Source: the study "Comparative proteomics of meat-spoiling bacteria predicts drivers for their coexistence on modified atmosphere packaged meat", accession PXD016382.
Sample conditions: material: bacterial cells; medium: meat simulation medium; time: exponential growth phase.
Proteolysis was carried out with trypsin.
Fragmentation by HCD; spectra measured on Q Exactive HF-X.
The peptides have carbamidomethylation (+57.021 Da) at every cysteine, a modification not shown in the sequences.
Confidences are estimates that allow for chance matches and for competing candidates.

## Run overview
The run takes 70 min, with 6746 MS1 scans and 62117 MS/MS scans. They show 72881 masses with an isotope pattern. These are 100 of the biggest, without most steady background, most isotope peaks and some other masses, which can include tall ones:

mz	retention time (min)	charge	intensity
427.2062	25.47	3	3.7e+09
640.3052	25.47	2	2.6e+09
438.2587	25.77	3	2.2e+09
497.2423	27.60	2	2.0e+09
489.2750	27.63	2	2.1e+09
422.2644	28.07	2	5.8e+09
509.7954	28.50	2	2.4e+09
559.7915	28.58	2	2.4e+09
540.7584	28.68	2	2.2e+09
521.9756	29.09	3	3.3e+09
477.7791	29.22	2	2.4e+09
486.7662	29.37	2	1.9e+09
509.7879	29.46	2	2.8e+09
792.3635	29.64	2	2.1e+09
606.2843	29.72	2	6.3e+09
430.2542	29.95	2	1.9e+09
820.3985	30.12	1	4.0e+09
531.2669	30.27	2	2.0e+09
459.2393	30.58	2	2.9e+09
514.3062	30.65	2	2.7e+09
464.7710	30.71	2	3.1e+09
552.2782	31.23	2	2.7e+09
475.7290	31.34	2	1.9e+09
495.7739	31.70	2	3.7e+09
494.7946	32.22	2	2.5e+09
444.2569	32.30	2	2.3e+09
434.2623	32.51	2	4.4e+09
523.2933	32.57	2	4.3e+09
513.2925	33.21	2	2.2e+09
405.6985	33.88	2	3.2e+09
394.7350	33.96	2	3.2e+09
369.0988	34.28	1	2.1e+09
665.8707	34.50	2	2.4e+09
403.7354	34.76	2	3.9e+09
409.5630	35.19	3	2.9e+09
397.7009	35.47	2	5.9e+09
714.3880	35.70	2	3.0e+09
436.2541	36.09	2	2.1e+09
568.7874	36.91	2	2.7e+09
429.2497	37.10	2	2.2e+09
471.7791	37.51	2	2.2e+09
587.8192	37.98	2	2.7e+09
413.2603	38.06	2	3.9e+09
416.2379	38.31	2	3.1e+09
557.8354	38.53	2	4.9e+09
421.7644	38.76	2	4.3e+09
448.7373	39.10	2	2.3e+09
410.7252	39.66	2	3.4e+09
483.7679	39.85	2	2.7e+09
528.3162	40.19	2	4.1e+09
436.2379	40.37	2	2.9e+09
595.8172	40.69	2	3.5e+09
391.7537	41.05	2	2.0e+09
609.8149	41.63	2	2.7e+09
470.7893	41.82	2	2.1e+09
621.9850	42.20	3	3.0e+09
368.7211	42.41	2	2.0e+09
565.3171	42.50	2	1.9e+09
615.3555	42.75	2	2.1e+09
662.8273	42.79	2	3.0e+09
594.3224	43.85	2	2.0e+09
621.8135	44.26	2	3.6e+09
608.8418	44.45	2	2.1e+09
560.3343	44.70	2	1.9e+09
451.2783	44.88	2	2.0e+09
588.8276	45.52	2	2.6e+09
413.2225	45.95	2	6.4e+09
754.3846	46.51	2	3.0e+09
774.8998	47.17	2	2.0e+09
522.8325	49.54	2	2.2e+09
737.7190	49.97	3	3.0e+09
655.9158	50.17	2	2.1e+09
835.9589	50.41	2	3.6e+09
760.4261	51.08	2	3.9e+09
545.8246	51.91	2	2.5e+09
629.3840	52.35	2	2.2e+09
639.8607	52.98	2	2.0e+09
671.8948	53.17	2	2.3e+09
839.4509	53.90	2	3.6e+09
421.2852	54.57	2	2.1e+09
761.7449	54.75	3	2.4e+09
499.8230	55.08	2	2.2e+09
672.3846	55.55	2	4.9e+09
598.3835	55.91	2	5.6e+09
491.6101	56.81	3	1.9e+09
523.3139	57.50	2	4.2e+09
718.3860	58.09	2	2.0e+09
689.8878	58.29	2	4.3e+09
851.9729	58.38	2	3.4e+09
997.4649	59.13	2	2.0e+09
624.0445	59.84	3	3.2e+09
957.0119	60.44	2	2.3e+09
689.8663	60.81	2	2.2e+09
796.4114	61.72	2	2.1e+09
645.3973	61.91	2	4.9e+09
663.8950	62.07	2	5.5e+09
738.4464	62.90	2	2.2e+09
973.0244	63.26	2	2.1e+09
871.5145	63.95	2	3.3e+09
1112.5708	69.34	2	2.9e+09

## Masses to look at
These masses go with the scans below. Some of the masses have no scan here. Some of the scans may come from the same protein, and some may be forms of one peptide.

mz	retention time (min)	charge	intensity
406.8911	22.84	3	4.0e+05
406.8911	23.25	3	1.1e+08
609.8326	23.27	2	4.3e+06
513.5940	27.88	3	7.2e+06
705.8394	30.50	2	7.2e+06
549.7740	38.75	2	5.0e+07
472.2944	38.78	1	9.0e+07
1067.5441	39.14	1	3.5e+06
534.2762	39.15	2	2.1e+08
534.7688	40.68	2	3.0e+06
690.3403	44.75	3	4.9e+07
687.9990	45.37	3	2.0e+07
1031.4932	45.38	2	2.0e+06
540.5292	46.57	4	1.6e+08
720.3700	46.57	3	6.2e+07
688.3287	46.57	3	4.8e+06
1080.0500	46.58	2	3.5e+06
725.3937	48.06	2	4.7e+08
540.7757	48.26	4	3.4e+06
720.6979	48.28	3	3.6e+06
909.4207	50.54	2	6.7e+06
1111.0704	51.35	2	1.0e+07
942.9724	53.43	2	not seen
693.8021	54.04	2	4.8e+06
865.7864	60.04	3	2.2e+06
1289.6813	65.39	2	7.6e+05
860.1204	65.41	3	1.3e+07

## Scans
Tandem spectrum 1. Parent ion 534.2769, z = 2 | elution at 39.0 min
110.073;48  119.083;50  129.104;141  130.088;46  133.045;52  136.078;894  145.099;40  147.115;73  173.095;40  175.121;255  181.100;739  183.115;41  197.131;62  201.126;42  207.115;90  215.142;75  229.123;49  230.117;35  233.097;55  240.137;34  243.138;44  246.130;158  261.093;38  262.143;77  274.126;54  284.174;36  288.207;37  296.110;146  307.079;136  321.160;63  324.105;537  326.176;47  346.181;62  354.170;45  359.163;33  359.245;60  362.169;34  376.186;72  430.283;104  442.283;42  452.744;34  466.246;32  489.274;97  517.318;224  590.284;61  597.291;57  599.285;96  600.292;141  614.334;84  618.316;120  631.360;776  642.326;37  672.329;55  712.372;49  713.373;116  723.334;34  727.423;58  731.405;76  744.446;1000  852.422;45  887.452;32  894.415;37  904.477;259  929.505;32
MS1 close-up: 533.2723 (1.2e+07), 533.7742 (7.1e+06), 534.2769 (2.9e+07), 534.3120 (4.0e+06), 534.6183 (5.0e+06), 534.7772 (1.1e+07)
Putative IDs:
- YCINSAALR 99%
Assignments:
110.073;48[?]  119.083;50[?]  129.104;141[?]  130.088;46[?]  133.045;52[C(cam) immonium]  136.078;894[Y immonium]  145.099;40[?]  147.115;73[?]  173.095;40[?]  175.121;255[y1]  181.100;739[?]  183.115;41[?]  197.131;62[?]  201.126;42[?]  207.115;90[?]  215.142;75[?]  229.123;49[?]  230.117;35[int. SAA]  233.097;55[?]  240.137;34[?]  243.138;44[?]  246.130;158[int. CI-CO]  261.093;38[?]  262.143;77[?]  274.126;54[int. CI]  284.174;36[?]  288.207;37[y2]  296.110;146[a2]  307.079;136[?]  321.160;63[?]  324.105;537[b2]  326.176;47[?]  346.181;62[?]  354.170;45[?]  359.163;33[?]  359.245;60[y3]  362.169;34[?]  376.186;72[?]  430.283;104[y4]  442.283;42[?]  452.744;34[y8^2]  466.246;32[?]  489.274;97[?]  517.318;224[y5]  590.284;61[?]  597.291;57[?]  599.285;96[?]  600.292;141[?]  614.334;84[y6-NH3]  618.316;120[?]  631.360;776[y6]  642.326;37[?]  672.329;55[?]  712.372;49[?]  713.373;116[?]  723.334;34[?]  727.423;58[y7-NH3]  731.405;76[?]  744.446;1000[y7]  852.422;45[?]  887.452;32[y8-NH3]  894.415;37[?]  904.477;259[y8]  929.505;32[?]
Likely also present: LDEKGEPTLELNDK [z=3] - y1 147.12, b2 229.12, y2 262.14, y3 376.19, y4 489.27, y5 618.32, b6 672.33, y6 731.41, y8 929.51

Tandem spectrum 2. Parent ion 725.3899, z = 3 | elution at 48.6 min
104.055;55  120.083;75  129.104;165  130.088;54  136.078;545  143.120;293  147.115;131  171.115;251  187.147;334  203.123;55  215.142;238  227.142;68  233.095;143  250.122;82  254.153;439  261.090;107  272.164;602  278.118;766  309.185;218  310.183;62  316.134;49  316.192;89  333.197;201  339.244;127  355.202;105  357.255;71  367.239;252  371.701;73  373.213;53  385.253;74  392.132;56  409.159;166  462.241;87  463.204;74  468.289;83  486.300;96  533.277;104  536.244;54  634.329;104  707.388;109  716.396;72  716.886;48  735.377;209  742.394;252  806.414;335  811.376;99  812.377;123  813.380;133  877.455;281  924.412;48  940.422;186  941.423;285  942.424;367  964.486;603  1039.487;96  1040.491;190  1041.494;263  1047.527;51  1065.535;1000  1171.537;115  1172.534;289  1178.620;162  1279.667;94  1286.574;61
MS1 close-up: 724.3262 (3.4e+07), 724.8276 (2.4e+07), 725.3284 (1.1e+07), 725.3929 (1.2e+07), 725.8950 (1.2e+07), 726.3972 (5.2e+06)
Putative IDs: unassigned

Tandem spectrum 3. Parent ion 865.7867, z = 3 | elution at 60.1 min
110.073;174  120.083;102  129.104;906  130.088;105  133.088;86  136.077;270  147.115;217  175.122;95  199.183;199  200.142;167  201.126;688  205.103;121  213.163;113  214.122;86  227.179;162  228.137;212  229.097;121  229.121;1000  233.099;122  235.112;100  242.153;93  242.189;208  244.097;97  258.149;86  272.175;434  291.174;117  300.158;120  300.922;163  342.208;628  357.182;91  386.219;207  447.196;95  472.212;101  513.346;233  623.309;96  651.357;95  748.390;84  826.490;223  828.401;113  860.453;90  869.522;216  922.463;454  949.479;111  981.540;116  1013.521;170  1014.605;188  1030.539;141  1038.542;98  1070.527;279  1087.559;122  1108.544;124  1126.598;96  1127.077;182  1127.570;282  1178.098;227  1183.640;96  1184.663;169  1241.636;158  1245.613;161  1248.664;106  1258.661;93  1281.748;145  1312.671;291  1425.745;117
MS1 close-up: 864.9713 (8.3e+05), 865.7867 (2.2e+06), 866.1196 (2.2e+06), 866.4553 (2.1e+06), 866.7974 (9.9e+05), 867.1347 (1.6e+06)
Putative IDs:
- DLIINEDDQLIADLM[+15.9949]SEHPVAVK with an M+1 precursor 85%
- something else 15%
Assignments:
110.073;174[H immonium]  120.083;102[?]  129.104;906[y1-H2O]  130.088;105[y1-NH3]  133.088;86[?]  136.077;270[?]  147.115;217[y1]  175.122;95[?]  199.183;199[?]  200.142;167[?]  201.126;688[a2]  205.103;121[?]  213.163;113[?]  214.122;86[?]  227.179;162[?]  228.137;212[?]  229.097;121[?]  229.121;1000[b2]  233.099;122[?]  235.112;100[?]  242.153;93[?]  242.189;208[?]  244.097;97[?]  258.149;86[?]  272.175;434[?]  291.174;117[?]  300.158;120[int. IAD]  300.922;163[?]  342.208;628[b3]  357.182;91[int. INE]  386.219;207[?]  447.196;95[int. ADLM[+15.9949]]  472.212;101[int. INED]  513.346;233[y5]  623.309;96[?]  651.357;95[?]  748.390;84[?]  826.490;223[?]  828.401;113[?]  860.453;90[?]  869.522;216[?]  922.463;454[?]  949.479;111[?]  981.540;116[?]  1013.521;170[y9]  1014.605;188[?]  1030.539;141[?]  1038.542;98[?]  1070.527;279[y19^2]  1087.559;122[?]  1108.544;124[?]  1126.598;96[y10]  1127.077;182[y20^2]  1127.570;282[y20^2 iso1]  1178.098;227[?]  1183.640;96[?]  1184.663;169[?]  1241.636;158[y11]  1245.613;161[?]  1248.664;106[?]  1258.661;93[?]  1281.748;145[?]  1312.671;291[y12]  1425.745;117[y13]

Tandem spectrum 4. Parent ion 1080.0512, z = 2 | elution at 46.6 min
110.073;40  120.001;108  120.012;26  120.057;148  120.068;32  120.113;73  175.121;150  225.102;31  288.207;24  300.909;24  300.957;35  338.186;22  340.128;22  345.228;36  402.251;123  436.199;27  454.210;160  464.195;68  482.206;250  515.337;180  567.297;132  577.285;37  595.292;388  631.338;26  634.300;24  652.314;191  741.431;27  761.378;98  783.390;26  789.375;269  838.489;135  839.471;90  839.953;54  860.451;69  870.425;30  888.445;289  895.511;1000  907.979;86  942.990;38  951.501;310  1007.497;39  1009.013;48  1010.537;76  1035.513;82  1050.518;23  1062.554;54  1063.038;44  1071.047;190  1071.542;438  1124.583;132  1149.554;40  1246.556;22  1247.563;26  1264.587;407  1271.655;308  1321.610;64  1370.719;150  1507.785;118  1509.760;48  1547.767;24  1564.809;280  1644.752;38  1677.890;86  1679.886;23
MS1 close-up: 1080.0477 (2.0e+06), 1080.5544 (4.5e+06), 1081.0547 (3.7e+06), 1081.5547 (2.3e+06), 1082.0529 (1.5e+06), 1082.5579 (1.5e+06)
Putative IDs:
- AADSHLGHVFNDGPPELGGLR 99%
Assignments:
110.073;40[H immonium]  120.001;108[?]  120.012;26[?]  120.057;148[?]  120.068;32[?]  120.113;73[?]  175.121;150[y1]  225.102;31[int. SH]  288.207;24[y2]  300.909;24[?]  300.957;35[?]  338.186;22[int. SHL]  340.128;22[int. DSH]  345.228;36[y3]  402.251;123[y4]  436.199;27[?]  454.210;160[a5]  464.195;68[b5-H2O]  482.206;250[b5]  515.337;180[y5]  567.297;132[a6]  577.285;37[b6-H2O]  595.292;388[b6]  631.338;26[?]  634.300;24[b7-H2O]  652.314;191[b7]  741.431;27[y7]  761.378;98[a8]  783.390;26[?]  789.375;269[b8]  838.489;135[y8]  839.471;90[?]  839.953;54[?]  860.451;69[a9]  870.425;30[b9-H2O]  888.445;289[b9]  895.511;1000[y9]  907.979;86[y17^2]  942.990;38[y18-NH3^2]  951.501;310[y18^2]  1007.497;39[?]  1009.013;48[y19^2]  1010.537;76[y10]  1035.513;82[b10]  1050.518;23[?]  1062.554;54[?]  1063.038;44[?]  1071.047;190[prec-H2O^2]  1071.542;438[prec-NH3^2]  1124.583;132[y11]  1149.554;40[b11]  1246.556;22[?]  1247.563;26[b12-NH3]  1264.587;407[b12]  1271.655;308[y12]  1321.610;64[b13]  1370.719;150[y13]  1507.785;118[y14]  1509.760;48[?]  1547.767;24[y15-NH3]  1564.809;280[y15]  1644.752;38[b16]  1677.890;86[y16]  1679.886;23[?]

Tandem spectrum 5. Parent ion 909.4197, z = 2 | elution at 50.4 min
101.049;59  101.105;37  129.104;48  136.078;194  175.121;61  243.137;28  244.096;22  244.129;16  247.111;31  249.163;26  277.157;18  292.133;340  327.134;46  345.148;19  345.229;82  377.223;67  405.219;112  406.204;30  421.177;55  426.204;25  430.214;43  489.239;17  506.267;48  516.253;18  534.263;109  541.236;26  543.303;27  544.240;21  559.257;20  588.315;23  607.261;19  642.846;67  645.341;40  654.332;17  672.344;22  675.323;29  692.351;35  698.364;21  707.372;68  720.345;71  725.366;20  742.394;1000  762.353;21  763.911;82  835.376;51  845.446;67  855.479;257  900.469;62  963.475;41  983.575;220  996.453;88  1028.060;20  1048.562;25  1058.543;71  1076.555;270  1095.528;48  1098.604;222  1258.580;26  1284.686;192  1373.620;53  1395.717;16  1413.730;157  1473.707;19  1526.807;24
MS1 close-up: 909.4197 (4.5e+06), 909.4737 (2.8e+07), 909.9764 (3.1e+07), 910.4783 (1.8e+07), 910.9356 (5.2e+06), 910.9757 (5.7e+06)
Putative IDs:
- ENTVDYVSFSYYSSR with an M+1 precursor 90%
Assignments:
101.049;59[?]  101.105;37[?]  129.104;48[?]  136.078;194[Y immonium]  175.121;61[y1]  243.137;28[?]  244.096;22[b2]  244.129;16[?]  247.111;31[?]  249.163;26[?]  277.157;18[?]  292.133;340[?]  327.134;46[b3-H2O]  345.148;19[b3]  345.229;82[?]  377.223;67[?]  405.219;112[?]  406.204;30[?]  421.177;55[?]  426.204;25[b4-H2O]  430.214;43[?]  489.239;17[?]  506.267;48[?]  516.253;18[?]  534.263;109[?]  541.236;26[b5-H2O]  543.303;27[?]  544.240;21[?]  559.257;20[?]  588.315;23[?]  607.261;19[?]  642.846;67[?]  645.341;40[?]  654.332;17[?]  672.344;22[?]  675.323;29[y5]  692.351;35[?]  698.364;21[?]  707.372;68[?]  720.345;71[?]  725.366;20[?]  742.394;1000[?]  762.353;21[y6]  763.911;82[?]  835.376;51[?]  845.446;67[?]  855.479;257[?]  900.469;62[?]  963.475;41[?]  983.575;220[?]  996.453;88[y8]  1028.060;20[?]  1048.562;25[?]  1058.543;71[?]  1076.555;270[?]  1095.528;48[y9]  1098.604;222[?]  1258.580;26[y10]  1284.686;192[?]  1373.620;53[y11]  1395.717;16[?]  1413.730;157[?]  1473.707;19[?]  1526.807;24[?]

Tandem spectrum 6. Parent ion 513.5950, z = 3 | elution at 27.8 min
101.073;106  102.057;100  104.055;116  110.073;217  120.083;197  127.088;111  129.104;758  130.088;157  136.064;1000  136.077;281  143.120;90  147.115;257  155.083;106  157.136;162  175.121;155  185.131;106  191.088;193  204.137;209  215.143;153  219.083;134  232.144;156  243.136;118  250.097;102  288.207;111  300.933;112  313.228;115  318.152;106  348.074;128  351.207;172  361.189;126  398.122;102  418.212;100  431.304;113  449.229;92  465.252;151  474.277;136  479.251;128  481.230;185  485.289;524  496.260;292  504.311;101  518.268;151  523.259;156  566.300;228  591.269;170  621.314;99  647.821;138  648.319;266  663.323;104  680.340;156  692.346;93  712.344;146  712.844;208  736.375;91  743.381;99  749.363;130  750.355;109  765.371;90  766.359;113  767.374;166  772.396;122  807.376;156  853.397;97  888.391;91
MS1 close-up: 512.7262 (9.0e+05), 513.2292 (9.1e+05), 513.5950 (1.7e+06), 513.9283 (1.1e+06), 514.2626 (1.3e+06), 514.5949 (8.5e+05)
Putative IDs:
- KLATQDDSNTNFGK 99%
Assignments:
101.073;106[Q immonium]  102.057;100[?]  104.055;116[?]  110.073;217[?]  120.083;197[F immonium]  127.088;111[?]  129.104;758[y1-H2O]  130.088;157[y1-NH3]  136.064;1000[?]  136.077;281[?]  143.120;90[?]  147.115;257[y1]  155.083;106[?]  157.136;162[?]  175.121;155[?]  185.131;106[?]  191.088;193[?]  204.137;209[y2]  215.143;153[?]  219.083;134[?]  232.144;156[?]  243.136;118[?]  250.097;102[?]  288.207;111[?]  300.933;112[?]  313.228;115[b3]  318.152;106[?]  348.074;128[?]  351.207;172[y3]  361.189;126[?]  398.122;102[?]  418.212;100[?]  431.304;113[?]  449.229;92[?]  465.252;151[y4]  474.277;136[?]  479.251;128[?]  481.230;185[?]  485.289;524[?]  496.260;292[?]  504.311;101[?]  518.268;151[?]  523.259;156[?]  566.300;228[y5]  591.269;170[?]  621.314;99[?]  647.821;138[?]  648.319;266[?]  663.323;104[y6-NH3]  680.340;156[y6]  692.346;93[?]  712.344;146[?]  712.844;208[?]  736.375;91[?]  743.381;99[?]  749.363;130[y7-H2O]  750.355;109[y7-NH3]  765.371;90[?]  766.359;113[?]  767.374;166[y7]  772.396;122[b7]  807.376;156[?]  853.397;97[?]  888.391;91[?]
Likely also present: M[+15.9949]ADAM[+15.9949]IEGR [z=2] - y1 175.12, b2 219.08, y2 232.14, y3 361.19, y4 474.28, y5 621.31, y6 692.35, y7 807.38

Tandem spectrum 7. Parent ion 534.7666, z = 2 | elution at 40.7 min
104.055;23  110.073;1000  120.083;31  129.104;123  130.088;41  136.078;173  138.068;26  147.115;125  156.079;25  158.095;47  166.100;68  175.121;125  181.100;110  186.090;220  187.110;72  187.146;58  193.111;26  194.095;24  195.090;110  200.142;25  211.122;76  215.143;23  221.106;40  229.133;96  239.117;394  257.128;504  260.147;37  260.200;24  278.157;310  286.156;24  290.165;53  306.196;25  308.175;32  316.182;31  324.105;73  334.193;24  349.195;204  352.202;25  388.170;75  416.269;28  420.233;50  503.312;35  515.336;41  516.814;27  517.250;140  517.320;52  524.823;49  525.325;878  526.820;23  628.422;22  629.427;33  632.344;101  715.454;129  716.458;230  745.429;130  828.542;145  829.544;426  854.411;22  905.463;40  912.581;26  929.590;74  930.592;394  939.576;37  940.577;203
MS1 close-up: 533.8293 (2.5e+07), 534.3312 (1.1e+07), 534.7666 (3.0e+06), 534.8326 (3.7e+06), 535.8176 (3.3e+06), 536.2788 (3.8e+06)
Against scan 1, this peptide measures about 0.98 Da heavier. Recurring here: scan 1's b2, y1 and y5. Moved by the same mass: scan 1's y6 to 632.34, y7 to 745.43, y8 to 905.46.
Putative IDs:
- YCIN[+0.9840]SAALR 75%
- something else 25%
Assignments:
104.055;23[?]  110.073;1000[?]  120.083;31[?]  129.104;123[?]  130.088;41[?]  136.078;173[Y immonium]  138.068;26[?]  147.115;125[?]  156.079;25[?]  158.095;47[y1-NH3]  166.100;68[?]  175.121;125[y1]  181.100;110[?]  186.090;220[?]  187.110;72[?]  187.146;58[?]  193.111;26[?]  194.095;24[?]  195.090;110[?]  200.142;25[?]  211.122;76[?]  215.143;23[?]  221.106;40[?]  229.133;96[?]  239.117;394[?]  257.128;504[?]  260.147;37[?]  260.200;24[?]  278.157;310[?]  286.156;24[?]  290.165;53[?]  306.196;25[?]  308.175;32[?]  316.182;31[?]  324.105;73[b2]  334.193;24[?]  349.195;204[?]  352.202;25[?]  388.170;75[?]  416.269;28[?]  420.233;50[?]  503.312;35[?]  515.336;41[?]  516.814;27[?]  517.250;140[?]  517.320;52[y5]  524.823;49[?]  525.325;878[?]  526.820;23[?]  628.422;22[?]  629.427;33[?]  632.344;101[y6]  715.454;129[?]  716.458;230[?]  745.429;130[y7]  828.542;145[?]  829.544;426[?]  854.411;22[?]  905.463;40[y8]  912.581;26[?]  929.590;74[?]  930.592;394[?]  939.576;37[?]  940.577;203[?]

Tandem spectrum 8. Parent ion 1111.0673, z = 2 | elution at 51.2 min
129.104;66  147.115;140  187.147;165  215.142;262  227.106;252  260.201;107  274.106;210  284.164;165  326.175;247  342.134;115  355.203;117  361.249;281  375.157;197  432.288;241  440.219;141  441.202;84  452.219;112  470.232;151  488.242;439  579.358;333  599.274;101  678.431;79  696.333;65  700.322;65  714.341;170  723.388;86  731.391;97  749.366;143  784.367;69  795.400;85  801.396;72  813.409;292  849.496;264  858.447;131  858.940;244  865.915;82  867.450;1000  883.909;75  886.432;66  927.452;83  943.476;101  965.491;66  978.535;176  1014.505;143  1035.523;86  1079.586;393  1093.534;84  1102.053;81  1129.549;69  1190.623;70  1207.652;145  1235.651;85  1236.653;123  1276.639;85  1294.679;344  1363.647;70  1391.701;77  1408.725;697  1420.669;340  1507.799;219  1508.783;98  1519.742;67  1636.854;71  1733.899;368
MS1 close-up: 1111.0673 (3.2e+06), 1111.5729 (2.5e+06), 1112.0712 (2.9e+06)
Putative IDs:
- LTSADPEVNSQTEGNVFATLK 99%
Assignments:
129.104;66[y1-H2O]  147.115;140[y1]  187.147;165[a2]  215.142;262[b2]  227.106;252[int. PE]  260.201;107[y2]  274.106;210[int. SAD]  284.164;165[b3-H2O]  326.175;247[int. PEV]  342.134;115[int. DPE]  355.203;117[b4-H2O]  361.249;281[y3]  375.157;197[int. TSAD]  432.288;241[y4]  440.219;141[int. PEVN]  441.202;84[int. DPEV]  452.219;112[?]  470.232;151[b5-H2O]  488.242;439[b5]  579.358;333[y5]  599.274;101[?]  678.431;79[y6]  696.333;65[b7-H2O]  700.322;65[?]  714.341;170[b7]  723.388;86[?]  731.391;97[?]  749.366;143[?]  784.367;69[?]  795.400;85[b8-H2O]  801.396;72[?]  813.409;292[b8]  849.496;264[y8]  858.447;131[y16-H2O^2]  858.940;244[y16-NH3^2]  865.915;82[?]  867.450;1000[y16^2]  883.909;75[?]  886.432;66[?]  927.452;83[b9]  943.476;101[?]  965.491;66[?]  978.535;176[y9]  1014.505;143[?]  1035.523;86[?]  1079.586;393[y10]  1093.534;84[?]  1102.053;81[prec-H2O^2]  1129.549;69[?]  1190.623;70[y11-NH3]  1207.652;145[y11]  1235.651;85[?]  1236.653;123[?]  1276.639;85[?]  1294.679;344[y12]  1363.647;70[?]  1391.701;77[y13-NH3]  1408.725;697[y13]  1420.669;340[?]  1507.799;219[y14]  1508.783;98[?]  1519.742;67[?]  1636.854;71[y15]  1733.899;368[y16]

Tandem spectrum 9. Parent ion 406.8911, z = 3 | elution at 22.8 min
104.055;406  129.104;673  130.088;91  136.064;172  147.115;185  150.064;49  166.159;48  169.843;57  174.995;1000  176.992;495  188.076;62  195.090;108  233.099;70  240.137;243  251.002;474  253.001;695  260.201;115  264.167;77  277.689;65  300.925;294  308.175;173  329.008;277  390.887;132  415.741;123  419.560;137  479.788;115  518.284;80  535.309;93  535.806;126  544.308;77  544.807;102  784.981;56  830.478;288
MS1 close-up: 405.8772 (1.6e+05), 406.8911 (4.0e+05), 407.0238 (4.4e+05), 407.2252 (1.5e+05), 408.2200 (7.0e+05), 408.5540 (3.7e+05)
Putative IDs:
- MEKPSKEELK 99%
Assignments:
104.055;406[M immonium]  129.104;673[y1-H2O]  130.088;91[y1-NH3]  136.064;172[?]  147.115;185[y1]  150.064;49[?]  166.159;48[?]  169.843;57[?]  174.995;1000[?]  176.992;495[?]  188.076;62[?]  195.090;108[?]  233.099;70[a2]  240.137;243[?]  251.002;474[?]  253.001;695[?]  260.201;115[y2]  264.167;77[?]  277.689;65[?]  300.925;294[?]  308.175;173[?]  329.008;277[?]  390.887;132[?]  415.741;123[y7^2]  419.560;137[?]  479.788;115[y8^2]  518.284;80[y4]  535.309;93[y9-H2O^2]  535.806;126[?]  544.308;77[y9^2]  544.807;102[y9^2 iso1]  784.981;56[?]  830.478;288[y7]

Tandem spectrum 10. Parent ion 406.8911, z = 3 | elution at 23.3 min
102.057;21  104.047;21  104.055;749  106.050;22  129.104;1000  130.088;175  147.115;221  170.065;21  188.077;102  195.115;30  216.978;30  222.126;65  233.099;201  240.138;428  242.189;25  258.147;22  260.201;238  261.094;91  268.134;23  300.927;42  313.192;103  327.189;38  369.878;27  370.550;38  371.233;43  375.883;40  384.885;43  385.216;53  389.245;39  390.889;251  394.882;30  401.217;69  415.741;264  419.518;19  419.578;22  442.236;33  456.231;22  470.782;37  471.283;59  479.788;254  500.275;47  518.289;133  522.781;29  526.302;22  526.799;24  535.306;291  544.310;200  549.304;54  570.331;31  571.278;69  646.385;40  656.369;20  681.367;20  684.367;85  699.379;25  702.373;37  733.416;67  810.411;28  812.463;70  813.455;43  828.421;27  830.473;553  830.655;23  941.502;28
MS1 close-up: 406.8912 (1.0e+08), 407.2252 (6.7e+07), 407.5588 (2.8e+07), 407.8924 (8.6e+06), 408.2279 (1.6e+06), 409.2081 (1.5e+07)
Same precursor as scan 9 and at about the same time. Shared peaks include that scan's y1, y2, y4, y7, y7^2, y8^2 and y9^2.
Putative IDs:
- MEKPSKEELK 99%
Assignments:
102.057;21[E immonium]  104.047;21[?]  104.055;749[M immonium]  106.050;22[?]  129.104;1000[y1-H2O]  130.088;175[y1-NH3]  147.115;221[y1]  170.065;21[?]  188.077;102[?]  195.115;30[?]  216.978;30[?]  222.126;65[?]  233.099;201[a2]  240.138;428[int. EK-H2O]  242.189;25[y2-H2O]  258.147;22[int. EK]  260.201;238[y2]  261.094;91[b2]  268.134;23[?]  300.927;42[?]  313.192;103[int. KPS]  327.189;38[?]  369.878;27[?]  370.550;38[?]  371.233;43[y3-H2O]  375.883;40[?]  384.885;43[?]  385.216;53[?]  389.245;39[y3]  390.889;251[?]  394.882;30[?]  401.217;69[prec-NH3^3]  415.741;264[y7^2]  419.518;19[?]  419.578;22[?]  442.236;33[int. EKPS]  456.231;22[?]  470.782;37[y8-H2O^2]  471.283;59[?]  479.788;254[y8^2]  500.275;47[y4-H2O]  518.289;133[y4]  522.781;29[?]  526.302;22[?]  526.799;24[?]  535.306;291[y9-H2O^2]  544.310;200[y9^2]  549.304;54[?]  570.331;31[?]  571.278;69[int. PSKEE]  646.385;40[y5]  656.369;20[?]  681.367;20[?]  684.367;85[int. PSKEEL]  699.379;25[?]  702.373;37[?]  733.416;67[y6]  810.411;28[?]  812.463;70[y7-H2O]  813.455;43[?]  828.421;27[?]  830.473;553[y7]  830.655;23[?]  941.502;28[?]

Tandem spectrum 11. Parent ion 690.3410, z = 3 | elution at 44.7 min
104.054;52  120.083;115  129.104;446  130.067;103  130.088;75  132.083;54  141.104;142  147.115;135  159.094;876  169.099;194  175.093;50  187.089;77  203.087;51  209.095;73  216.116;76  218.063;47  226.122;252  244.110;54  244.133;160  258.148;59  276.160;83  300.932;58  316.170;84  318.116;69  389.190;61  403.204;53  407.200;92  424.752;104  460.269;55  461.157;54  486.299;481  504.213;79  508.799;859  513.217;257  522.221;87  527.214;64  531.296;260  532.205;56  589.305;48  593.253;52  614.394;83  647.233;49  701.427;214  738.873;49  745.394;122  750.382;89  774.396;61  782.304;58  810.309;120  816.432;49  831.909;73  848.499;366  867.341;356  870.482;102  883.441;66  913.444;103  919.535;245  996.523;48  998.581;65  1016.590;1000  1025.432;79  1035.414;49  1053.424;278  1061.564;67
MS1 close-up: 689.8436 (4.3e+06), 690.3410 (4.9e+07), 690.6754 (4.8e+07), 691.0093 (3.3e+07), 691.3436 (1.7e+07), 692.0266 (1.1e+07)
Putative IDs:
- DKYDAGCGWPAFSKPIEK 99%
Assignments:
104.054;52[?]  120.083;115[F immonium]  129.104;446[y1-H2O]  130.067;103[y2-NH3^2]  130.088;75[y1-NH3]  132.083;54[?]  141.104;142[int. PA-CO]  147.115;135[y1]  159.094;876[W immonium]  169.099;194[int. PA]  175.093;50[?]  187.089;77[?]  203.087;51[?]  209.095;73[?]  216.116;76[int. GW-CO]  218.063;47[int. GC]  226.122;252[b2-H2O]  244.110;54[int. GW]  244.133;160[b2]  258.148;59[y2-H2O]  276.160;83[y2]  300.932;58[?]  316.170;84[int. PAF]  318.116;69[?]  389.190;61[b3-H2O]  403.204;53[int. PAFS]  407.200;92[b3]  424.752;104[y7^2]  460.269;55[y8^2]  461.157;54[?]  486.299;481[y4]  504.213;79[b4-H2O]  508.799;859[y9^2]  513.217;257[?]  522.221;87[b4]  527.214;64[b9^2]  531.296;260[int. PAFSK]  532.205;56[?]  589.305;48[?]  593.253;52[?]  614.394;83[y5]  647.233;49[?]  701.427;214[y6]  738.873;49[y13^2]  745.394;122[?]  750.382;89[?]  774.396;61[y14^2]  782.304;58[?]  810.309;120[b7]  816.432;49[?]  831.909;73[y15^2]  848.499;366[y7]  867.341;356[b8]  870.482;102[?]  883.441;66[?]  913.444;103[y16^2]  919.535;245[y8]  996.523;48[?]  998.581;65[y9-H2O]  1016.590;1000[y9]  1025.432;79[a9]  1035.414;49[b9-H2O]  1053.424;278[b9]  1061.564;67[?]
Likely also present: RPNTDELGLEQAGVEVGER [z=3] - y5 589.31, y7 745.39, y8 816.43, b8 883.44, b9 996.52

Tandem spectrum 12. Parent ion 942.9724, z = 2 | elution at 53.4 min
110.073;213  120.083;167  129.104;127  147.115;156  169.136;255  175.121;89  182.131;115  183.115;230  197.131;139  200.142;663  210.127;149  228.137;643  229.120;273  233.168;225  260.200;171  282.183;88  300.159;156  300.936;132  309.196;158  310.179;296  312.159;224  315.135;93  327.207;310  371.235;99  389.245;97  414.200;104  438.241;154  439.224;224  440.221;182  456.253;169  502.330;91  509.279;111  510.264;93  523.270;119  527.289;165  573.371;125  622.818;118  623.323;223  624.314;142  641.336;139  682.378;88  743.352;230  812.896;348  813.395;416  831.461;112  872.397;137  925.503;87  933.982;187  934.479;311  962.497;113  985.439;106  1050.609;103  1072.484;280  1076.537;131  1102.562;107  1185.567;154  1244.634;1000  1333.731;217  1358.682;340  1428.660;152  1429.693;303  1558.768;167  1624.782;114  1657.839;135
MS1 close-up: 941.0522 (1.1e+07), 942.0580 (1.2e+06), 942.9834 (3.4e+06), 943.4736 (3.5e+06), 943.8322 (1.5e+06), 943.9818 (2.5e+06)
Putative IDs:
- FIPVDQLEAEGYGQYR 99%
Assignments:
110.073;213[?]  120.083;167[F immonium]  129.104;127[?]  147.115;156[?]  169.136;255[?]  175.121;89[y1]  182.131;115[?]  183.115;230[?]  197.131;139[?]  200.142;663[?]  210.127;149[?]  228.137;643[?]  229.120;273[?]  233.168;225[a2]  260.200;171[?]  282.183;88[?]  300.159;156[?]  300.936;132[?]  309.196;158[?]  310.179;296[?]  312.159;224[?]  315.135;93[?]  327.207;310[?]  371.235;99[?]  389.245;97[?]  414.200;104[?]  438.241;154[?]  439.224;224[?]  440.221;182[?]  456.253;169[?]  502.330;91[?]  509.279;111[?]  510.264;93[?]  523.270;119[y4]  527.289;165[?]  573.371;125[?]  622.818;118[?]  623.323;223[?]  624.314;142[?]  641.336;139[?]  682.378;88[?]  743.352;230[y6]  812.896;348[y14^2]  813.395;416[y14^2 iso1]  831.461;112[?]  872.397;137[y7]  925.503;87[?]  933.982;187[?]  934.479;311[?]  962.497;113[?]  985.439;106[?]  1050.609;103[?]  1072.484;280[y9]  1076.537;131[?]  1102.562;107[?]  1185.567;154[y10]  1244.634;1000[?]  1333.731;217[?]  1358.682;340[?]  1428.660;152[y12]  1429.693;303[?]  1558.768;167[?]  1624.782;114[y14]  1657.839;135[?]
Likely also present: QVVEANPANMEEALEIK [z=2] - y1 147.12, b2 228.14, y2 260.20, b3 327.21, y3 389.25, b4 456.25, y4 502.33, b5 527.29, y5 573.37, b6 641.34, y7 831.46, y8 962.50, y9 1076.54, y11 1244.63, y12 1358.68, y14 1558.77, y15 1657.84

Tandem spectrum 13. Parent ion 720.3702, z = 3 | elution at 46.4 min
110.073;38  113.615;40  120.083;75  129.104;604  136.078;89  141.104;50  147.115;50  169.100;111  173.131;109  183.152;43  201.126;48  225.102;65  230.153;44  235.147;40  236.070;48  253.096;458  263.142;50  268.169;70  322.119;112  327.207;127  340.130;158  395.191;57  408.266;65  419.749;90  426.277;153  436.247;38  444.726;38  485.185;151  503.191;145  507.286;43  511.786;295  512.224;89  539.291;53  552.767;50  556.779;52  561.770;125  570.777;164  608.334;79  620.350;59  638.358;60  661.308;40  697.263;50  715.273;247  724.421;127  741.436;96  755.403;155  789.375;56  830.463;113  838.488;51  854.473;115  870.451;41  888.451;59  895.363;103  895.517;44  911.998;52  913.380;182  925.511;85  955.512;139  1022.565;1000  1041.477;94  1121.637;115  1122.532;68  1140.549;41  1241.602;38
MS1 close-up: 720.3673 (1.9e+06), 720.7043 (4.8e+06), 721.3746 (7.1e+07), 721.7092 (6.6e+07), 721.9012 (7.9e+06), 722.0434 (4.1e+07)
The same neutral mass as scan 4, at another charge and at about the same time. Shared peaks include that scan's b8, b9, y7, y8 and y9.
Putative IDs:
- AADSHLGHVFNDGPPELGGLR 90%
Assignments:
110.073;38[H immonium]  113.615;40[?]  120.083;75[F immonium]  129.104;604[?]  136.078;89[?]  141.104;50[?]  147.115;50[?]  169.100;111[?]  173.131;109[?]  183.152;43[?]  201.126;48[?]  225.102;65[?]  230.153;44[?]  235.147;40[?]  236.070;48[?]  253.096;458[?]  263.142;50[?]  268.169;70[?]  322.119;112[?]  327.207;127[?]  340.130;158[?]  395.191;57[b8^2]  408.266;65[?]  419.749;90[y8^2]  426.277;153[?]  436.247;38[?]  444.726;38[b9^2]  485.185;151[?]  503.191;145[?]  507.286;43[?]  511.786;295[?]  512.224;89[?]  539.291;53[?]  552.767;50[?]  556.779;52[?]  561.770;125[?]  570.777;164[?]  608.334;79[?]  620.350;59[?]  638.358;60[?]  661.308;40[b13^2]  697.263;50[?]  715.273;247[?]  724.421;127[?]  741.436;96[y7]  755.403;155[?]  789.375;56[b8]  830.463;113[?]  838.488;51[y8]  854.473;115[?]  870.451;41[?]  888.451;59[b9]  895.363;103[?]  895.517;44[y9]  911.998;52[?]  913.380;182[?]  925.511;85[?]  955.512;139[?]  1022.565;1000[?]  1041.477;94[?]  1121.637;115[?]  1122.532;68[?]  1140.549;41[?]  1241.602;38[?]

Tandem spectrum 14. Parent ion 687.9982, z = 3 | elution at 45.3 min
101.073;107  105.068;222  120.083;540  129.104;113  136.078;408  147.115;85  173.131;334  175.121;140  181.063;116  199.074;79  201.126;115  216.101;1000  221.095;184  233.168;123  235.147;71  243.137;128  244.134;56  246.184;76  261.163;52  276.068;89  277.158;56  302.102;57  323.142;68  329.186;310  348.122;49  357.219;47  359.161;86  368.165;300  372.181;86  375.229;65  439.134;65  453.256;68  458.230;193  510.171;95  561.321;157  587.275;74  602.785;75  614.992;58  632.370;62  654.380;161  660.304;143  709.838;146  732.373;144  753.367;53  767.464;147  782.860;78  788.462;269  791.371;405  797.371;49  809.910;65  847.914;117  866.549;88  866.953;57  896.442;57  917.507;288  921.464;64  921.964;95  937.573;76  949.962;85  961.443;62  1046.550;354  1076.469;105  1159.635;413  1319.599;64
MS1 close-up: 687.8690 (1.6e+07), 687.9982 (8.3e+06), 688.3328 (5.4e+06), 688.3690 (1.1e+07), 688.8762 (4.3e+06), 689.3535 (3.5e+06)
Putative IDs:
- YGFIYVDKDNDGNGTLDR 99%
Assignments:
101.073;107[?]  105.068;222[?]  120.083;540[F immonium]  129.104;113[?]  136.078;408[Y immonium]  147.115;85[?]  173.131;334[?]  175.121;140[y1]  181.063;116[?]  199.074;79[?]  201.126;115[?]  216.101;1000[?]  221.095;184[b2]  233.168;123[?]  235.147;71[?]  243.137;128[?]  244.134;56[y4-NH3^2]  246.184;76[?]  261.163;52[?]  276.068;89[?]  277.158;56[?]  302.102;57[?]  323.142;68[?]  329.186;310[?]  348.122;49[?]  357.219;47[?]  359.161;86[int. DKD]  368.165;300[b3]  372.181;86[?]  375.229;65[?]  439.134;65[?]  453.256;68[?]  458.230;193[int. VDKD]  510.171;95[?]  561.321;157[?]  587.275;74[?]  602.785;75[y11^2]  614.992;58[?]  632.370;62[?]  654.380;161[?]  660.304;143[y12^2]  709.838;146[y13^2]  732.373;144[y7]  753.367;53[?]  767.464;147[?]  782.860;78[y14-NH3^2]  788.462;269[?]  791.371;405[y14^2]  797.371;49[?]  809.910;65[?]  847.914;117[y15^2]  866.549;88[?]  866.953;57[?]  896.442;57[?]  917.507;288[?]  921.464;64[?]  921.964;95[?]  937.573;76[?]  949.962;85[y17^2]  961.443;62[y9]  1046.550;354[?]  1076.469;105[y10]  1159.635;413[?]  1319.599;64[y12]

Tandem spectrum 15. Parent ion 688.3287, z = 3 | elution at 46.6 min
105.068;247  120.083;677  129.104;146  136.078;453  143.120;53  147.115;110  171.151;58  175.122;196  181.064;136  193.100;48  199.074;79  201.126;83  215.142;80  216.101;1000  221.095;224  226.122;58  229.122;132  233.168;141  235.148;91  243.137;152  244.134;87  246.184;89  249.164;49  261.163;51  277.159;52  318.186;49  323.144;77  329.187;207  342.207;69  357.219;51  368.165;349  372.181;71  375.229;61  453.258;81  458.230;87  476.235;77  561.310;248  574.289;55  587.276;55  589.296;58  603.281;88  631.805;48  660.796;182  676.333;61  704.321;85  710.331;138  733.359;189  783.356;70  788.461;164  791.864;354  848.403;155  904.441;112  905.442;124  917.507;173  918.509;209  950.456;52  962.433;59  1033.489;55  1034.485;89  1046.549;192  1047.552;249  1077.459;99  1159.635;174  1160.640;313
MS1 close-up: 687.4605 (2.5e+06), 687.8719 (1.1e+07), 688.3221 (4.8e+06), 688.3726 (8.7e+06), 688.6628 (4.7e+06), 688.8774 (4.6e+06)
Against scan 14, this peptide measures about 0.99 Da heavier. Recurring here: scan 14's b2, b3 and y1. Moved by the same mass, divided by the ion's charge: that scan's y7 to 733.36, y9 to 962.43, y10 to 1077.46, y11^2 to 603.28, y12^2 to 660.80.
Putative IDs:
- YGFIYVDKDNDGN[+0.9840]GTLDR 99%
Assignments:
105.068;247[?]  120.083;677[F immonium]  129.104;146[?]  136.078;453[Y immonium]  143.120;53[?]  147.115;110[?]  171.151;58[?]  175.122;196[y1]  181.064;136[?]  193.100;48[a2]  199.074;79[?]  201.126;83[?]  215.142;80[?]  216.101;1000[?]  221.095;224[b2]  226.122;58[?]  229.122;132[?]  233.168;141[?]  235.148;91[?]  243.137;152[?]  244.134;87[y4-NH3^2]  246.184;89[?]  249.164;49[?]  261.163;51[?]  277.159;52[?]  318.186;49[int. GFI]  323.144;77[?]  329.187;207[?]  342.207;69[?]  357.219;51[?]  368.165;349[b3]  372.181;71[?]  375.229;61[?]  453.258;81[?]  458.230;87[int. VDKD]  476.235;77[?]  561.310;248[y5]  574.289;55[?]  587.276;55[?]  589.296;58[?]  603.281;88[y11^2]  631.805;48[?]  660.796;182[y12^2]  676.333;61[y6]  704.321;85[?]  710.331;138[y13^2]  733.359;189[y7]  783.356;70[y14-NH3^2]  788.461;164[?]  791.864;354[y14^2]  848.403;155[y15^2]  904.441;112[?]  905.442;124[?]  917.507;173[?]  918.509;209[?]  950.456;52[y17^2]  962.433;59[y9]  1033.489;55[?]  1034.485;89[?]  1046.549;192[?]  1047.552;249[?]  1077.459;99[y10]  1159.635;174[?]  1160.640;313[?]

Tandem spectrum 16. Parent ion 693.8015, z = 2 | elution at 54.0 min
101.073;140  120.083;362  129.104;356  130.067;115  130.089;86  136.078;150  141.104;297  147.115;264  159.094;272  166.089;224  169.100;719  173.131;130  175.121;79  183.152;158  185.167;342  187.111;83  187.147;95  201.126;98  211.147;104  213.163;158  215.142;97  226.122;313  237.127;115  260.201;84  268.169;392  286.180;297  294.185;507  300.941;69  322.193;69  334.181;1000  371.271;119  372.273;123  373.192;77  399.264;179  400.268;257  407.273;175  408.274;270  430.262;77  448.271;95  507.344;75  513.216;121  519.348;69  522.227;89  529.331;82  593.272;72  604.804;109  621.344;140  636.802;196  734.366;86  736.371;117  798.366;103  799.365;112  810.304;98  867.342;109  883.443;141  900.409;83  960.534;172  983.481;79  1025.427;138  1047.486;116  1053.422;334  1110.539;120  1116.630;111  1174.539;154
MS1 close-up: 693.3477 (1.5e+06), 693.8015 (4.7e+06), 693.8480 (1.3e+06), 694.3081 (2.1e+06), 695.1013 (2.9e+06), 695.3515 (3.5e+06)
Relative to scan 11, the neutral mass is about 682.41 Da lighter. Shared peaks include that scan's b4, b8 and b9. Shifted by that mass: that scan's y7 to 166.09 (y1 here), y8 to 237.13 (y2 here), y9 to 334.18 (y3 here).
Putative IDs:
- DKYDAGCGWPAF 99%
Assignments:
101.073;140[?]  120.083;362[F immonium]  129.104;356[?]  130.067;115[?]  130.089;86[?]  136.078;150[Y immonium]  141.104;297[?]  147.115;264[?]  159.094;272[W immonium]  166.089;224[y1]  169.100;719[?]  173.131;130[?]  175.121;79[?]  183.152;158[?]  185.167;342[?]  187.111;83[?]  187.147;95[?]  201.126;98[?]  211.147;104[?]  213.163;158[?]  215.142;97[?]  226.122;313[b2-H2O]  237.127;115[y2]  260.201;84[?]  268.169;392[?]  286.180;297[?]  294.185;507[?]  300.941;69[?]  322.193;69[?]  334.181;1000[y3]  371.271;119[?]  372.273;123[?]  373.192;77[?]  399.264;179[?]  400.268;257[?]  407.273;175[?]  408.274;270[?]  430.262;77[?]  448.271;95[?]  507.344;75[?]  513.216;121[?]  519.348;69[?]  522.227;89[b4]  529.331;82[?]  593.272;72[?]  604.804;109[?]  621.344;140[?]  636.802;196[?]  734.366;86[?]  736.371;117[?]  798.366;103[?]  799.365;112[?]  810.304;98[?]  867.342;109[b8]  883.443;141[?]  900.409;83[?]  960.534;172[?]  983.481;79[?]  1025.427;138[a9]  1047.486;116[?]  1053.422;334[b9]  1110.539;120[?]  1116.630;111[?]  1174.539;154[?]

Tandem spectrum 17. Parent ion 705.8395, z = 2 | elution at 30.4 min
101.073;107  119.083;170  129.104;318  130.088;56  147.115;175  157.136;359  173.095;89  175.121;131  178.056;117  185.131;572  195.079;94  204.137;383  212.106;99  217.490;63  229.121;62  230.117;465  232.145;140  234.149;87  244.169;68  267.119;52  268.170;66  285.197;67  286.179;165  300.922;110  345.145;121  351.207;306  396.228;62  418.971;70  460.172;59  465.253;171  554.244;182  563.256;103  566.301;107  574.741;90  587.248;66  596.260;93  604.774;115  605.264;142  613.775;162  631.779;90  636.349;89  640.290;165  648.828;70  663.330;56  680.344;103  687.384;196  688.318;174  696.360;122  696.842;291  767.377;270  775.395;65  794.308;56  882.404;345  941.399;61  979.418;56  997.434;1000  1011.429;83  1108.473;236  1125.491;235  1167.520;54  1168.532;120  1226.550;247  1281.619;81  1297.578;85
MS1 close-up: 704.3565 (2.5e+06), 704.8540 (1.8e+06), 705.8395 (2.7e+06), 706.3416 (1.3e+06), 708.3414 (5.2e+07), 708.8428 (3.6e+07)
Compared with scan 6, the neutral mass is about 128.10 Da lighter. The peaks in common include scan 6's y1, y2, y3, y4, y5, y6 and y7. Moved by the same mass: scan 6's b3 to 185.13 (b2 here).
Putative IDs:
- LATQDDSNTNFGK 99%
Assignments:
101.073;107[Q immonium]  119.083;170[?]  129.104;318[y1-H2O]  130.088;56[y1-NH3]  147.115;175[y1]  157.136;359[a2]  173.095;89[int. AT]  175.121;131[?]  178.056;117[?]  185.131;572[b2]  195.079;94[?]  204.137;383[y2]  212.106;99[int. TQ-H2O]  217.490;63[?]  229.121;62[?]  230.117;465[int. TQ]  232.145;140[?]  234.149;87[?]  244.169;68[?]  267.119;52[?]  268.170;66[b3-H2O]  285.197;67[?]  286.179;165[b3]  300.922;110[?]  345.145;121[int. TQD]  351.207;306[y3]  396.228;62[b4-H2O]  418.971;70[?]  460.172;59[int. TQDD]  465.253;171[y4]  554.244;182[y10-H2O^2]  563.256;103[y10^2]  566.301;107[y5]  574.741;90[?]  587.248;66[?]  596.260;93[?]  604.774;115[y11-H2O^2]  605.264;142[y11-NH3^2]  613.775;162[y11^2]  631.779;90[?]  636.349;89[?]  640.290;165[y12-H2O^2]  648.828;70[?]  663.330;56[?]  680.344;103[y6]  687.384;196[?]  688.318;174[?]  696.360;122[?]  696.842;291[?]  767.377;270[y7]  775.395;65[?]  794.308;56[?]  882.404;345[y8]  941.399;61[?]  979.418;56[y9-H2O]  997.434;1000[y9]  1011.429;83[?]  1108.473;236[y10-NH3]  1125.491;235[y10]  1167.520;54[?]  1168.532;120[?]  1226.550;247[y11]  1281.619;81[?]  1297.578;85[y12]

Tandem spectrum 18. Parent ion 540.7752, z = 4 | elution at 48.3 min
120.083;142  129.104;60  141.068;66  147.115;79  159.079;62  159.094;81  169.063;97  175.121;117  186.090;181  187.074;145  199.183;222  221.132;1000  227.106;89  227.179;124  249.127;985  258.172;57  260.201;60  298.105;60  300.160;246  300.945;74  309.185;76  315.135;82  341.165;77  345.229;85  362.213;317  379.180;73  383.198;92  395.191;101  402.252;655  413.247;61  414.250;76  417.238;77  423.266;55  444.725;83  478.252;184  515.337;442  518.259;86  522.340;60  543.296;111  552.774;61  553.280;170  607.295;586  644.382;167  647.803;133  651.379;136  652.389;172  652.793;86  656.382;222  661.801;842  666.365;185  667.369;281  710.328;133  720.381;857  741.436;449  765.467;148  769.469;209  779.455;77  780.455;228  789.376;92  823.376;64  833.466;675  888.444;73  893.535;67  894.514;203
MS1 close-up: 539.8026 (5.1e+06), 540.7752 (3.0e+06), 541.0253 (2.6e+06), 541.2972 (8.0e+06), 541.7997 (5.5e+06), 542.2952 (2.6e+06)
Compared with scan 13, this peptide measures about 0.98 Da heavier. Shared peaks include scan 13's b8, b8^2, b9, b9^2 and y7. Shifted by that mass, divided by the ion's charge: scan 13's b13^2 to 661.80.
Putative IDs:
- AADSHLGHVFN[+0.9840]DGPPELGGLR 95%
Assignments:
120.083;142[F immonium]  129.104;60[?]  141.068;66[?]  147.115;79[?]  159.079;62[?]  159.094;81[?]  169.063;97[?]  175.121;117[y1]  186.090;181[?]  187.074;145[?]  199.183;222[?]  221.132;1000[?]  227.106;89[?]  227.179;124[?]  249.127;985[?]  258.172;57[y5^2]  260.201;60[?]  298.105;60[?]  300.160;246[int. ELG]  300.945;74[?]  309.185;76[?]  315.135;82[?]  341.165;77[?]  345.229;85[y3]  362.213;317[y7-H2O^2]  379.180;73[?]  383.198;92[?]  395.191;101[b8^2]  402.252;655[y4]  413.247;61[?]  414.250;76[?]  417.238;77[?]  423.266;55[?]  444.725;83[b9^2]  478.252;184[?]  515.337;442[y5]  518.259;86[b10^2]  522.340;60[?]  543.296;111[?]  552.774;61[?]  553.280;170[?]  607.295;586[?]  644.382;167[y6]  647.803;133[?]  651.379;136[?]  652.389;172[?]  652.793;86[b13-H2O^2]  656.382;222[?]  661.801;842[b13^2]  666.365;185[?]  667.369;281[?]  710.328;133[b14^2]  720.381;857[?]  741.436;449[y7]  765.467;148[?]  769.469;209[?]  779.455;77[?]  780.455;228[?]  789.376;92[b8]  823.376;64[b16^2]  833.466;675[?]  888.444;73[b9]  893.535;67[?]  894.514;203[?]

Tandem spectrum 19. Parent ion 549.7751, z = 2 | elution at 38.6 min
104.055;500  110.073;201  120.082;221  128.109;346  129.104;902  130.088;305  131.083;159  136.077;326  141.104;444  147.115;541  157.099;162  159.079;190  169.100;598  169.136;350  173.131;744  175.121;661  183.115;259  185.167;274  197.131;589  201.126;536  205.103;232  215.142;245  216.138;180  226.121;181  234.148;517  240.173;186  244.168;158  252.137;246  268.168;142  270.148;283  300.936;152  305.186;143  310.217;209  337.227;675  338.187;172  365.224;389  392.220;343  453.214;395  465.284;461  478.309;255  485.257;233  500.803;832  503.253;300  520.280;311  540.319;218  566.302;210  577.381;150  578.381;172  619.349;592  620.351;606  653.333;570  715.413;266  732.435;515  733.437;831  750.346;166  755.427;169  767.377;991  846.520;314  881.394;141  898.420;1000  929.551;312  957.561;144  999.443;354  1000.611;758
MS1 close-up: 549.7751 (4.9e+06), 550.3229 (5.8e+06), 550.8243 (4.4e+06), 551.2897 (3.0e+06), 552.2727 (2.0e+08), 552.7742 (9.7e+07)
Putative IDs:
- VTM[+15.9949]NAIYDR 80%
- something else 20%
Assignments:
104.055;500[M immonium]  110.073;201[?]  120.082;221[?]  128.109;346[?]  129.104;902[?]  130.088;305[?]  131.083;159[?]  136.077;326[Y immonium]  141.104;444[?]  147.115;541[?]  157.099;162[?]  159.079;190[?]  169.100;598[?]  169.136;350[?]  173.131;744[a2]  175.121;661[y1]  183.115;259[b2-H2O]  185.167;274[?]  197.131;589[?]  201.126;536[b2]  205.103;232[?]  215.142;245[?]  216.138;180[?]  226.121;181[?]  234.148;517[?]  240.173;186[?]  244.168;158[?]  252.137;246[?]  268.168;142[?]  270.148;283[?]  300.936;152[?]  305.186;143[?]  310.217;209[?]  337.227;675[?]  338.187;172[?]  365.224;389[?]  392.220;343[?]  453.214;395[y3]  465.284;461[?]  478.309;255[?]  485.257;233[?]  500.803;832[?]  503.253;300[?]  520.280;311[?]  540.319;218[?]  566.302;210[y4]  577.381;150[?]  578.381;172[?]  619.349;592[?]  620.351;606[?]  653.333;570[?]  715.413;266[?]  732.435;515[?]  733.437;831[?]  750.346;166[?]  755.427;169[?]  767.377;991[?]  846.520;314[?]  881.394;141[y7-NH3]  898.420;1000[y7]  929.551;312[?]  957.561;144[?]  999.443;354[?]  1000.611;758[?]

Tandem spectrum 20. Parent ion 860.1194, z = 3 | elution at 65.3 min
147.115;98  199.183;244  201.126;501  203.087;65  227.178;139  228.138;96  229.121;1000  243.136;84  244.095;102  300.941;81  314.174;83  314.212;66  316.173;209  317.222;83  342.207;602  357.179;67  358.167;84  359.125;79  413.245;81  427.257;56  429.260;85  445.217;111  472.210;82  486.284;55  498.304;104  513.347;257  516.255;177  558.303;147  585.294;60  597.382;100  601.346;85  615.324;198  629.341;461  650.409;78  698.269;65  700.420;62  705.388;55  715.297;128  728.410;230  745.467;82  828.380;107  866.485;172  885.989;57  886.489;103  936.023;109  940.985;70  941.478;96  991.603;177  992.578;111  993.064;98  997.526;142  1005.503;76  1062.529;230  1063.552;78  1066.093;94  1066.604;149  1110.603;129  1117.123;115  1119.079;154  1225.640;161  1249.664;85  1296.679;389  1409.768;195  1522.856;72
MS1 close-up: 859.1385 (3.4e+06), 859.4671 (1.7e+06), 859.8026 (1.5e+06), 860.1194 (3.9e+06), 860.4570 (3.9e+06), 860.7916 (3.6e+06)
Putative IDs:
- DLIINEDDQLIADLMSEHPVAVK 99%
Assignments:
147.115;98[y1]  199.183;244[int. LI-CO]  201.126;501[a2]  203.087;65[?]  227.178;139[int. LI]  228.138;96[int. IN]  229.121;1000[b2]  243.136;84[?]  244.095;102[int. NE]  300.941;81[?]  314.174;83[?]  314.212;66[a3]  316.173;209[?]  317.222;83[y3]  342.207;602[b3]  357.179;67[int. INE]  358.167;84[?]  359.125;79[int. NED]  413.245;81[int. LIAD]  427.257;56[?]  429.260;85[?]  445.217;111[?]  472.210;82[int. INED]  486.284;55[?]  498.304;104[?]  513.347;257[y5]  516.255;177[?]  558.303;147[?]  585.294;60[?]  597.382;100[?]  601.346;85[?]  615.324;198[?]  629.341;461[?]  650.409;78[y6]  698.269;65[?]  700.420;62[?]  705.388;55[y13^2]  715.297;128[?]  728.410;230[?]  745.467;82[?]  828.380;107[?]  866.485;172[y8]  885.989;57[?]  886.489;103[?]  936.023;109[?]  940.985;70[y17^2]  941.478;96[y17^2 iso1]  991.603;177[?]  992.578;111[?]  993.064;98[?]  997.526;142[y9]  1005.503;76[y18^2]  1062.529;230[y19^2]  1063.552;78[?]  1066.093;94[?]  1066.604;149[?]  1110.603;129[y10]  1117.123;115[?]  1119.079;154[y20^2]  1225.640;161[y11]  1249.664;85[?]  1296.679;389[y12]  1409.768;195[y13]  1522.856;72[y14]

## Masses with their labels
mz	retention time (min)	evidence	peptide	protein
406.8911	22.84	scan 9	MEKPSKEELK	msrB
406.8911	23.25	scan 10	MEKPSKEELK	msrB
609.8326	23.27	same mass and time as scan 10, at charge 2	MEKPSKEELK	msrB
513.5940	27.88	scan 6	KLATQDDSNTNFGK	mgtE
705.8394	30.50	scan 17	LATQDDSNTNFGK	mgtE
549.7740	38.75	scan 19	VTM[+15.9949]NAIYDR (uncertain)	6-phospho-beta-glucosidase (A0A7Z8CZN6), if the peptide is right
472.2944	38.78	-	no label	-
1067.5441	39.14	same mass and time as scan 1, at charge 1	YCINSAALR	msrB
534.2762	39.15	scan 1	YCINSAALR	msrB
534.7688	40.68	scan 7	YCIN[+0.9840]SAALR (uncertain)	msrB, if the peptide is right
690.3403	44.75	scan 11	DKYDAGCGWPAFSKPIEK	msrB
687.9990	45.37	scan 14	YGFIYVDKDNDGNGTLDR	6-phospho-beta-glucosidase (A0A7Z8CZN6)
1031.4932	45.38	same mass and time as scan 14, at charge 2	YGFIYVDKDNDGNGTLDR	6-phospho-beta-glucosidase (A0A7Z8CZN6)
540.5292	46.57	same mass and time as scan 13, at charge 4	AADSHLGHVFNDGPPELGGLR	msrB
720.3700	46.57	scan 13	AADSHLGHVFNDGPPELGGLR	msrB
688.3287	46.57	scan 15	YGFIYVDKDNDGN[+0.9840]GTLDR	6-phospho-beta-glucosidase (A0A7Z8CZN6)
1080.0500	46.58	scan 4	AADSHLGHVFNDGPPELGGLR	msrB
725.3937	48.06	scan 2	no label	-
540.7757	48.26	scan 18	AADSHLGHVFN[+0.9840]DGPPELGGLR	msrB
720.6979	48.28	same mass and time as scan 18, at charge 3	AADSHLGHVFN[+0.9840]DGPPELGGLR	msrB
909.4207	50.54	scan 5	ENTVDYVSFSYYSSR with an M+1 precursor	6-phospho-beta-glucosidase (A0A7Z8CZN6)
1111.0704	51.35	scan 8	LTSADPEVNSQTEGNVFATLK	6-phospho-beta-glucosidase (A0A7Z8CZN6)
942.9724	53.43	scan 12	FIPVDQLEAEGYGQYR	msrB
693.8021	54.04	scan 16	DKYDAGCGWPAF	msrB
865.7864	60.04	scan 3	DLIINEDDQLIADLM[+15.9949]SEHPVAVK with an M+1 precursor	mgtE
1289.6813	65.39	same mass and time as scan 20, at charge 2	DLIINEDDQLIADLMSEHPVAVK	mgtE
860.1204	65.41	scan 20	DLIINEDDQLIADLMSEHPVAVK	mgtE

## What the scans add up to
- Scans 1, 4, 9, 10, 11, 12, 13, 16 and 18: 6 peptides of Peptide methionine sulfoxide reductase MsrB (msrB, A0A2R8A1G6). These scans cover residues 1-10, 57-74 and 96-141 of its 145 residues. Scan 7 may belong here too.
- Scans 3, 6, 17 and 20: 3 peptides of Magnesium transporter MgtE (mgtE, A0AAW8RGW6). These scans cover residues 193-215 and 343-356 of its 456 residues.
- Scans 5, 8, 14 and 15: 3 peptides of 6-phospho-beta-glucosidase (CKN69_05230, A0A7Z8CZN6). These scans cover residues 305-340 and 441-458 of its 479 residues. Scan 19 may belong here too.